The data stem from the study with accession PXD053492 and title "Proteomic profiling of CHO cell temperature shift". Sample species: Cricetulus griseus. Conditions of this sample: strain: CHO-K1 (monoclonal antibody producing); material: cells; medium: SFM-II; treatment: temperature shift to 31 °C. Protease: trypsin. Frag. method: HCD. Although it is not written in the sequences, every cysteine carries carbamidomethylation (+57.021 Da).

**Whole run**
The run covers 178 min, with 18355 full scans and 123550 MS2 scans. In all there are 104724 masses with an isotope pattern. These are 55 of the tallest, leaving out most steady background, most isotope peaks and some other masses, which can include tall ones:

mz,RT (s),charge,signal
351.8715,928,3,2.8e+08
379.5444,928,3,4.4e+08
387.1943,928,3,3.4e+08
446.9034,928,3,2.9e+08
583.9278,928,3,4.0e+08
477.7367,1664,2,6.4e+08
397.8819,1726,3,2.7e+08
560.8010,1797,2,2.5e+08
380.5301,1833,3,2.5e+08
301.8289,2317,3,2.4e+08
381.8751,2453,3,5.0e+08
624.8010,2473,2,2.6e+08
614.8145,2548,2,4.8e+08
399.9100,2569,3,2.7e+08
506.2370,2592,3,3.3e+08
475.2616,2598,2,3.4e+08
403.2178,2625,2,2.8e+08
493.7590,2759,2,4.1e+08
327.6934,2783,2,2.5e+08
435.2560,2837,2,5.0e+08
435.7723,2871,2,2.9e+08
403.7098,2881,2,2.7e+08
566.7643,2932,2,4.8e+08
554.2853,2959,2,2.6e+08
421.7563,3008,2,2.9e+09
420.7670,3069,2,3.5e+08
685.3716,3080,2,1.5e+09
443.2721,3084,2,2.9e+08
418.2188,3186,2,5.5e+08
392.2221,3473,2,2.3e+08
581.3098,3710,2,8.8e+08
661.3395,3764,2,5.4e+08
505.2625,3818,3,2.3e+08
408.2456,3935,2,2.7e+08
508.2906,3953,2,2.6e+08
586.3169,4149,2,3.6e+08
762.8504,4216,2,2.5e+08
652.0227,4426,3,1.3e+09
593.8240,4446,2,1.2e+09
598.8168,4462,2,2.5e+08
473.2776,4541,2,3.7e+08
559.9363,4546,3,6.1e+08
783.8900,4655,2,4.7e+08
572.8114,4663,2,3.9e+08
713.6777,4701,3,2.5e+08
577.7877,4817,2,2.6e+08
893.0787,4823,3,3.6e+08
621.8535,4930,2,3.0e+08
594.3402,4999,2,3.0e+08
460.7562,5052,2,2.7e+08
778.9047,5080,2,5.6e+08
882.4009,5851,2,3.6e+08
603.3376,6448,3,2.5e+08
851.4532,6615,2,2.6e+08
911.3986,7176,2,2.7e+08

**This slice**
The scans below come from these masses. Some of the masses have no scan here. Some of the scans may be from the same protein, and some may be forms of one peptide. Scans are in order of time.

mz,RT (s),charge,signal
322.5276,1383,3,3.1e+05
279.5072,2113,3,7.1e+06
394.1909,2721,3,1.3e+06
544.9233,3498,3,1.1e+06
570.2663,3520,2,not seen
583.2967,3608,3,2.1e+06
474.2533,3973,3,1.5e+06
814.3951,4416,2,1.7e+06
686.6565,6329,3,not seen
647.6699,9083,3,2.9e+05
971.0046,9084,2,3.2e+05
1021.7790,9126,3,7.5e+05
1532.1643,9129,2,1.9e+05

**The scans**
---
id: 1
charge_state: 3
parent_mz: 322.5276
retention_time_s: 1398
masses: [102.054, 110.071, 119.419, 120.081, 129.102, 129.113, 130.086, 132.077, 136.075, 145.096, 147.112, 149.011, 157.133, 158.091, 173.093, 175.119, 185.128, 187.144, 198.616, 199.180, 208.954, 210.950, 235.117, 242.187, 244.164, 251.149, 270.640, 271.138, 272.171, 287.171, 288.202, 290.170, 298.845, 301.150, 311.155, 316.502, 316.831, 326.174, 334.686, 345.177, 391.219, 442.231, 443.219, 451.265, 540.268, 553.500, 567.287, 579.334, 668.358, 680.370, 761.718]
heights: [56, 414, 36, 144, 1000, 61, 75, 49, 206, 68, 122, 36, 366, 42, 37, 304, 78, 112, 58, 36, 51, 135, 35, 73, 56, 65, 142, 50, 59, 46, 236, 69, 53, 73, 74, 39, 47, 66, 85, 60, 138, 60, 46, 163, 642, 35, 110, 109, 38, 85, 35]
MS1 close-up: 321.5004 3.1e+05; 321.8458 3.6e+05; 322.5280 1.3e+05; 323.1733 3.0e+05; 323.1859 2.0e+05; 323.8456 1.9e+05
Peptide matches: {"ALLKPHMR": "firm"}
Source protein: Polynucleotide 5'-hydroxyl-kinase NOL9 (A0A8C2QN95)
Assigned peaks: 110.071 = immonium H, 129.113 = immonium R, 157.133 = a2, 158.091 = y1-NH3, 175.119 = y1, 185.128 = b2, 270.640 = y4++, 326.174 = y5-NH3++, 334.686 = y5++, 443.219 = y3, 540.268 = y4

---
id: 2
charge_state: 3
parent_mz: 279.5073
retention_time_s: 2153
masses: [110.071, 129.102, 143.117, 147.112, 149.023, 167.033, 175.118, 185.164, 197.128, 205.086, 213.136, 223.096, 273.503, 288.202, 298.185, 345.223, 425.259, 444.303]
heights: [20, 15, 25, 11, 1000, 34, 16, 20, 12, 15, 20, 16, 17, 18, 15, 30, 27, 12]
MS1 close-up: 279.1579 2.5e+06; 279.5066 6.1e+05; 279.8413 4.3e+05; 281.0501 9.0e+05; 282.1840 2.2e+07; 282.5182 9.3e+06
Peptide matches: {"QLAVHLR": "good"}
Source protein: NOC2 like nucleolar associated transcriptional repressor (Noc2l, G3IJ36)
Assigned peaks: 110.071 = immonium H, 175.118 = y1, 213.136 = y3++, 273.503 = precursor-H2O+++, 288.202 = y2, 298.185 = y5++, 425.259 = y3

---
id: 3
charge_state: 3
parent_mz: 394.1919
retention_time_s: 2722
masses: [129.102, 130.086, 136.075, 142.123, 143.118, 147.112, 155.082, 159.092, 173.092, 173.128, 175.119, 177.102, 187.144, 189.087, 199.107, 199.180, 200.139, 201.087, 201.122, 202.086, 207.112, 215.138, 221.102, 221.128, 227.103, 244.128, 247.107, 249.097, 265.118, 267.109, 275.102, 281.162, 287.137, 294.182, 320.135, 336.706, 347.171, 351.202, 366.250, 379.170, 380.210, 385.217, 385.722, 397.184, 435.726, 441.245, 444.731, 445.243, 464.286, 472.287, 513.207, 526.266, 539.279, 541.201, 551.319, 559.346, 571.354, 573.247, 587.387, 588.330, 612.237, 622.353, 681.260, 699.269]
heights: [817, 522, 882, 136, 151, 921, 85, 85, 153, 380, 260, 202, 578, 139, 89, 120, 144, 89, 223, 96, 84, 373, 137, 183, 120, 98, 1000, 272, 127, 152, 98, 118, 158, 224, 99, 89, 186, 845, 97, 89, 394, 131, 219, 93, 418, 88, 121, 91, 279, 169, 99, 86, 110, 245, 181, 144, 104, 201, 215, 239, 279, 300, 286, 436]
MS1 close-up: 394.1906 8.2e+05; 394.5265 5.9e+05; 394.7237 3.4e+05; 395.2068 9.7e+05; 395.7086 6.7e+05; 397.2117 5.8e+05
Peptide matches: {"EYEHASLGFK": "firm"}
Source protein: Polynucleotide 5'-hydroxyl-kinase NOL9 (A0A8C2QN95)
Assigned peaks: 129.102 = y1-H2O, 130.086 = y1-NH3, 136.075 = immonium Y, 147.112 = y1, 173.128 = SL-CO internal, 201.122 = SL internal, 249.097 = EH-H2O internal, 265.118 = a2, 267.109 = EH internal, 275.102 = b2-H2O, 294.182 = y2, 351.202 = y3, 380.210 = y7++, 435.726 = y8-H2O++, 444.731 = y8++, 464.286 = y4, 526.266 = y9++, 541.201 = b4-H2O, 551.319 = y5, 612.237 = b5-H2O, 622.353 = y6, 699.269 = b6-H2O

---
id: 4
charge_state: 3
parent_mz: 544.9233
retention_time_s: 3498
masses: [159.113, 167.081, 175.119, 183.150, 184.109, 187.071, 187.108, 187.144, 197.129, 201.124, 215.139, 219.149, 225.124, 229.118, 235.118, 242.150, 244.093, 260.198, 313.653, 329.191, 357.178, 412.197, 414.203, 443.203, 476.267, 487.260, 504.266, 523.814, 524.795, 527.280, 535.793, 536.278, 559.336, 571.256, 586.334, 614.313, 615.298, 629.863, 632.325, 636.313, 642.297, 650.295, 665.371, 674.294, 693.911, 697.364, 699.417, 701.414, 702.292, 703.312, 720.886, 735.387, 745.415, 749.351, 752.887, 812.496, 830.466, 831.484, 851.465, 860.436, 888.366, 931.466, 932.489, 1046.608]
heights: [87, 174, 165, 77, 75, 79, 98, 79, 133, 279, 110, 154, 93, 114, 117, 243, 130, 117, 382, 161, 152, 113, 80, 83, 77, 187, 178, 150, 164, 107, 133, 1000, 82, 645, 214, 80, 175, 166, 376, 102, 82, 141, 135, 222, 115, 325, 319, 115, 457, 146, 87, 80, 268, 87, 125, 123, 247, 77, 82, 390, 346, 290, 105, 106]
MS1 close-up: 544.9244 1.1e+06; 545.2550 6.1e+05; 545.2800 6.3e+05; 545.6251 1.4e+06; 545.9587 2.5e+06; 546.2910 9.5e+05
Peptide matches: {"GGRGDAGMADIQDLEK": "good"}
Source protein: Signal recognition particle receptor subunit beta (LOC100767241, A0A9J7JXU9)
Assigned peaks: 244.093 = GDA internal, 357.178 = DIQ internal, 443.203 = b5, 504.266 = y4, 571.256 = b7, 614.313 = y5-H2O, 615.298 = y5-NH3, 632.325 = y5, 702.292 = b8, 745.415 = y6, 860.436 = y7, 888.366 = b10, 931.466 = y8

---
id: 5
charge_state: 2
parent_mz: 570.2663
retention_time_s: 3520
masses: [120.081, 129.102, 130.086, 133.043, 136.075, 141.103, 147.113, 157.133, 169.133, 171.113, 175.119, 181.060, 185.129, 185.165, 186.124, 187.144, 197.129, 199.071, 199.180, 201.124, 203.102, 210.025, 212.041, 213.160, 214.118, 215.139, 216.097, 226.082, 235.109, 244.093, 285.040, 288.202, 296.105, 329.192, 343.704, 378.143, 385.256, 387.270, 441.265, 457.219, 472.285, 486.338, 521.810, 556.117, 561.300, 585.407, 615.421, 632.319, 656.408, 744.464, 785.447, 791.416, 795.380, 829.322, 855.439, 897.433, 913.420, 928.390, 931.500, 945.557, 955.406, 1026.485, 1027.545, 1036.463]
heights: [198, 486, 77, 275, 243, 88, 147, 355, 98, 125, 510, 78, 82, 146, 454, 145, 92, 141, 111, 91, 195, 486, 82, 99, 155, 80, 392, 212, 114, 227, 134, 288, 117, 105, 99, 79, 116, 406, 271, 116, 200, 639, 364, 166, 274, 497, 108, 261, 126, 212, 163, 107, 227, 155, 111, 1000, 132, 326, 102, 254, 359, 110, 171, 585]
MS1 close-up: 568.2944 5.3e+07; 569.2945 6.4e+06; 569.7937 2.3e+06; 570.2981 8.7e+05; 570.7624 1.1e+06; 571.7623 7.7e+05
Peptide matches: {"AICYCPLSR": "good"}
Source protein: Ribonuclease (Rnaseh2a, A0A061IEF9)
Assigned peaks: 133.043 = immonium C(cam), 136.075 = immonium Y, 157.133 = a2, 175.119 = y1, 185.129 = b2, 472.285 = y4, 632.319 = y5, 795.380 = y6, 955.406 = y7

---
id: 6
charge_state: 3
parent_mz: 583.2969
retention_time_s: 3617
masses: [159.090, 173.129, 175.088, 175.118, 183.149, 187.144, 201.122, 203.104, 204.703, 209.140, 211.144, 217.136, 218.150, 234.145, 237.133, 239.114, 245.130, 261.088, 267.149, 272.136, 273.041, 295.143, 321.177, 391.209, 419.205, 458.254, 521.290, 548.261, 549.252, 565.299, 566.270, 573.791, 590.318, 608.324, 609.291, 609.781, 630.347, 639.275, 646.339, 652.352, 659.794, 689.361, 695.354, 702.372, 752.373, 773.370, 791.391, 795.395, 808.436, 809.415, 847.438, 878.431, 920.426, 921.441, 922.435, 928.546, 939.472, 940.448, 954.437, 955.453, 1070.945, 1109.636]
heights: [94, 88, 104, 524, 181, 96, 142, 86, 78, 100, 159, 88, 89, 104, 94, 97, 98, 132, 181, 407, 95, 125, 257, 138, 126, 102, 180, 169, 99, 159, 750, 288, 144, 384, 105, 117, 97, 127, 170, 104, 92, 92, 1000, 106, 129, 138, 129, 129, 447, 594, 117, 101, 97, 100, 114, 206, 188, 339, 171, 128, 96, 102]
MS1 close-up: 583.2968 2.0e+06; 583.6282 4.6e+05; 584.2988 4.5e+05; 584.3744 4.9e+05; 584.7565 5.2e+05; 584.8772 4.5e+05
Peptide matches: {"STLKDTYMLSSTVSSK": "firm"}
Source protein: Phosphoglucomutase-2 (Pgm2, G3IFE7)
Assigned peaks: 234.145 = y2, 321.177 = y3, 521.290 = y5, 590.318 = y6-H2O, 608.324 = y6, 646.339 = b6, 695.354 = y7, 791.391 = b7-H2O, 808.436 = y8, 809.415 = b7, 922.435 = b8-H2O, 939.472 = y9, 940.448 = b8

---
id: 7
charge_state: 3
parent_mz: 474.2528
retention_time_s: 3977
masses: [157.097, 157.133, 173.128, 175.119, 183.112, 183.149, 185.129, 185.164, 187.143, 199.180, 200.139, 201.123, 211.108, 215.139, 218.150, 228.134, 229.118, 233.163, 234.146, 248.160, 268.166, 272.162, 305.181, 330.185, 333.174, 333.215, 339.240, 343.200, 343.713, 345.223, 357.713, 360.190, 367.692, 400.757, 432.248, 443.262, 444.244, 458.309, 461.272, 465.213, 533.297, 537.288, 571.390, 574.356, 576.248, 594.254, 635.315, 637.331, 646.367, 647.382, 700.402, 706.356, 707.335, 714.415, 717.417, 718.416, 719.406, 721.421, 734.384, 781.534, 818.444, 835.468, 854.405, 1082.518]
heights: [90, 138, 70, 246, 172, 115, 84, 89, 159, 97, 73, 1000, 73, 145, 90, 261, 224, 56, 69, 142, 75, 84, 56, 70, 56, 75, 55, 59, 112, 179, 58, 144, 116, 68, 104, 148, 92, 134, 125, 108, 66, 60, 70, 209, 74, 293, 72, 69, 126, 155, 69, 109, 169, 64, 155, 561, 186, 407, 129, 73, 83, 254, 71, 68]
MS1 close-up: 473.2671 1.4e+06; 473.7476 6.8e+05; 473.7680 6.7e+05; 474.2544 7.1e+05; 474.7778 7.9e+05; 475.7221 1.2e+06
Peptide matches: {"PLKVEFLECSAK": "firm"}
Source protein: Signal recognition particle receptor subunit beta (LOC100767241, A0A9J7JXU9)
Assigned peaks: 183.149 = a2, 200.139 = y2-H2O, 201.123 = y2-NH3, 218.150 = y2, 305.181 = y3, 339.240 = b3, 357.713 = b6++, 465.213 = y4, 576.248 = y5-H2O, 594.254 = y5, 707.335 = y6, 714.415 = b6, 854.405 = y7, 1082.518 = y9

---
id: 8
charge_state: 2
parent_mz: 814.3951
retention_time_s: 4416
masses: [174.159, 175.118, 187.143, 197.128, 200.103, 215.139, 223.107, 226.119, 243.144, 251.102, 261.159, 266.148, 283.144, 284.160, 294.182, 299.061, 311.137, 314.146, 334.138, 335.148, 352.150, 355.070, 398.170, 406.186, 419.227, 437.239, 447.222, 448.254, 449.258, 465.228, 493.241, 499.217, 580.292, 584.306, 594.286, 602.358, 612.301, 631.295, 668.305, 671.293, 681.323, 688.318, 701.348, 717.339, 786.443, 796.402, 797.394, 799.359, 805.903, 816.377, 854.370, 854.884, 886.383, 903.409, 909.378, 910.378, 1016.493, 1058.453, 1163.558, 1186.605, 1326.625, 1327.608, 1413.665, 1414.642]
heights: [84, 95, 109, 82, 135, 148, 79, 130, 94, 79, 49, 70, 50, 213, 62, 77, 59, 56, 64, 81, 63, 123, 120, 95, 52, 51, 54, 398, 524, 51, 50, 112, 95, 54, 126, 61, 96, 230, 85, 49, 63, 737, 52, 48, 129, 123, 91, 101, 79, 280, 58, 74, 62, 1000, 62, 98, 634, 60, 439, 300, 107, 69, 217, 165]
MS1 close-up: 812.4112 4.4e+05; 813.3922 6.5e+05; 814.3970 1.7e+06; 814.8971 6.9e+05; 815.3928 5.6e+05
Peptide matches: {"ITSYFLSQGPQACR": "firm"}
Source protein: Ribonuclease (Rnaseh2a, A0A061IEF9)
Assigned peaks: 175.118 = y1, 187.143 = a2, 197.128 = b2-H2O, 200.103 = QA internal, 215.139 = b2, 223.107 = SY-CO internal, 226.119 = PQ internal, 251.102 = SY internal, 261.159 = FL internal, 283.144 = YF-CO internal, 284.160 = b3-H2O, 311.137 = YF internal, 334.138 = TSY-H2O internal, 335.148 = y2, 352.150 = TSY internal, 398.170 = SYF internal, 406.186 = y3, 437.239 = a4, 447.222 = b4-H2O, 465.228 = b4, 499.217 = TSYF internal, 584.306 = a5, 594.286 = b5-H2O, 612.301 = b5, 631.295 = y5, 671.293 = y6-NH3, 688.318 = y6, 816.377 = y7, 886.383 = y8-NH3, 903.409 = y8, 1016.493 = y9, 1163.558 = y10, 1326.625 = y11, 1413.665 = y12

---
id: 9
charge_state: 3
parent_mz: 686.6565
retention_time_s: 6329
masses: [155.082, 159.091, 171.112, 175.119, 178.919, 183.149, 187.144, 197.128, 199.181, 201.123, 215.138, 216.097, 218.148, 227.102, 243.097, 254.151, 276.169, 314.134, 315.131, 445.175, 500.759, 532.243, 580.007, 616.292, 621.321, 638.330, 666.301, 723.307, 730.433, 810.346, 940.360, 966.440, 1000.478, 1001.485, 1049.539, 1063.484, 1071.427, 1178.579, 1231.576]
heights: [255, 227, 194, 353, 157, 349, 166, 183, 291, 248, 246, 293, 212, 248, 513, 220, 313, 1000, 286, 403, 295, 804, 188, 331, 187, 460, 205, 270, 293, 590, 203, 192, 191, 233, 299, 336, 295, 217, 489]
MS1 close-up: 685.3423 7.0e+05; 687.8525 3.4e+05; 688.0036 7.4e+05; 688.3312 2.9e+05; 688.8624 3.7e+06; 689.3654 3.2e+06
Peptide matches: {"[Acetyl]-AEAMATPIPAPGVSGSGMDTR": "firm"}
Source protein: Phosphoglucomutase-2 (Pgm2, G3IFE7)
Assigned peaks: 155.082 = PG internal, 175.119 = y1, 243.097 = b2, 254.151 = PGV internal, 276.169 = y2, 314.134 = b3, 445.175 = b4, 532.243 = y11++, 616.292 = y13++, 723.307 = y7, 810.346 = y8, 966.440 = y10, 1063.484 = y11, 1231.576 = y13

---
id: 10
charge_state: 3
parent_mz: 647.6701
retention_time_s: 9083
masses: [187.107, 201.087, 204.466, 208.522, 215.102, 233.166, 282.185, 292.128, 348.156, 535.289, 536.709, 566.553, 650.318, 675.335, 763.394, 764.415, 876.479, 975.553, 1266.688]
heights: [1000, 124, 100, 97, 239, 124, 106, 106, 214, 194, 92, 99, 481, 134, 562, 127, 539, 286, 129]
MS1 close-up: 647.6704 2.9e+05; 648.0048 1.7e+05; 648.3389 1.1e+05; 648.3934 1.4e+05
Peptide matches: {"DVAEFLYQVLIDSMGLK": "good"}
Source protein: Signal recognition particle receptor subunit beta (LOC100767241, A0A9J7JXU9)
Assigned peaks: 187.107 = a2, 201.087 = AE internal, 215.102 = b2, 292.128 = YQ internal, 348.156 = AEF internal, 535.289 = y5, 650.318 = y6, 675.335 = b6, 763.394 = y7, 876.479 = y8, 975.553 = y9, 1266.688 = y11

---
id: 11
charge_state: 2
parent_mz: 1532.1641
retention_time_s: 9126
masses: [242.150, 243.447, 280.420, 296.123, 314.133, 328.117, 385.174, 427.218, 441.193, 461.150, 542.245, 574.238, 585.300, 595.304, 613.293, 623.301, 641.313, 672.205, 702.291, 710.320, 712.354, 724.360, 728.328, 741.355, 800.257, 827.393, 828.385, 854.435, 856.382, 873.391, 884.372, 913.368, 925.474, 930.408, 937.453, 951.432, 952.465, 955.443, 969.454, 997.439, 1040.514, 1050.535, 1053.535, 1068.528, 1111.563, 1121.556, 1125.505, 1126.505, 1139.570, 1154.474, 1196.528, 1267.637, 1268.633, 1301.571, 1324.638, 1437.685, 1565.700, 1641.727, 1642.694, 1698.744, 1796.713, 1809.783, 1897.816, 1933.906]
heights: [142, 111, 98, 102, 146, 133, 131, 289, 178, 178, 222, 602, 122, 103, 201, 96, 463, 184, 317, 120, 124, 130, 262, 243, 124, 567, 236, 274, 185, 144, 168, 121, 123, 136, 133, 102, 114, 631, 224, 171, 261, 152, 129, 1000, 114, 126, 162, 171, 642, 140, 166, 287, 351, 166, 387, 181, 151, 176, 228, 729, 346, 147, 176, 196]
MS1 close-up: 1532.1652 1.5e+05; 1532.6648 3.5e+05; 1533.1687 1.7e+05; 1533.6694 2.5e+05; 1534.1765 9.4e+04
Peptide matches: {"VDPSELWQLAQGPQDELEDLQLS[Phospho]EED": "good"}
Source protein: NOC2 like nucleolar associated transcriptional repressor (Noc2l, G3IJ36)
Assigned peaks: 242.150 = QL internal, 296.123 = PSE-H2O internal, 314.133 = PSE internal, 427.218 = PSEL internal, 461.150 = y4-H3PO4, 574.238 = y5-H3PO4, 613.293 = PSELW internal, 623.301 = b6-H2O, 641.313 = b6, 672.205 = y5, 702.291 = y6-H3PO4, 741.355 = PSELWQ internal, 800.257 = y6, 827.393 = b7, 913.368 = y7, 930.408 = y8-H3PO4, 937.453 = b8-H2O, 955.443 = b8, 1050.535 = b9-H2O, 1068.528 = b9, 1121.556 = b10-H2O, 1139.570 = b10, 1267.637 = b11, 1268.633 = b11 13C, 1301.571 = y11-H3PO4, 1324.638 = b12, 1641.727 = y14-H3PO4, 1698.744 = y15-H3PO4, 1796.713 = y15, 1897.816 = y17-H3PO4

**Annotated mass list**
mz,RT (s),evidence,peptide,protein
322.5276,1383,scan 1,ALLKPHMR,Polynucleotide 5'-hydroxyl-kinase NOL9 (A0A8C2QN95)
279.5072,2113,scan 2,QLAVHLR,Noc2l
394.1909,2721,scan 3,EYEHASLGFK,Polynucleotide 5'-hydroxyl-kinase NOL9 (A0A8C2QN95)
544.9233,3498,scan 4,GGRGDAGMADIQDLEK,Signal recognition particle receptor subunit beta (A0A9J7JXU9)
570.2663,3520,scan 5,AICYCPLSR,Rnaseh2a
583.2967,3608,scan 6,STLKDTYMLSSTVSSK,Pgm2
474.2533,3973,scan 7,PLKVEFLECSAK,Signal recognition particle receptor subunit beta (A0A9J7JXU9)
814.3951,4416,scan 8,ITSYFLSQGPQACR,Rnaseh2a
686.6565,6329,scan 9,[Acetyl]-AEAMATPIPAPGVSGSGMDTR,Pgm2
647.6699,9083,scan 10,DVAEFLYQVLIDSMGLK,Signal recognition particle receptor subunit beta (A0A9J7JXU9)
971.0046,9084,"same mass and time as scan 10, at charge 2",DVAEFLYQVLIDSMGLK,Signal recognition particle receptor subunit beta (A0A9J7JXU9)
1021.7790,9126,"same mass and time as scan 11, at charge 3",VDPSELWQLAQGPQDELEDLQLS[Phospho]EED,Noc2l
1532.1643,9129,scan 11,VDPSELWQLAQGPQDELEDLQLS[Phospho]EED,Noc2l

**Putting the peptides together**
- Scans 1 and 3: 2 peptides of Polynucleotide 5'-hydroxyl-kinase NOL9 (A0A8C2QN95). These scans cover residues 339-346 and 822-831 of its 836 residues.
- Scans 2 and 11: 2 peptides of NOC2 like nucleolar associated transcriptional repressor (Noc2l, G3IJ36). These scans cover residues 384-390 and 723-748 of its 748 residues.
- Scans 4, 7 and 10: 3 peptides of Signal recognition particle receptor subunit beta (LOC100767241, A0A9J7JXU9). These scans cover residues 863-879 and 947-974 of its 980 residues.
- Scans 5 and 8: 2 peptides of Ribonuclease (Rnaseh2a, A0A061IEF9). These scans cover residues 48-56 and 270-283 of its 302 residues.
- Scans 6 and 9: 2 peptides of Phosphoglucomutase-2 (Pgm2, G3IFE7). These scans cover residues 2-22 and 375-390 of its 620 residues.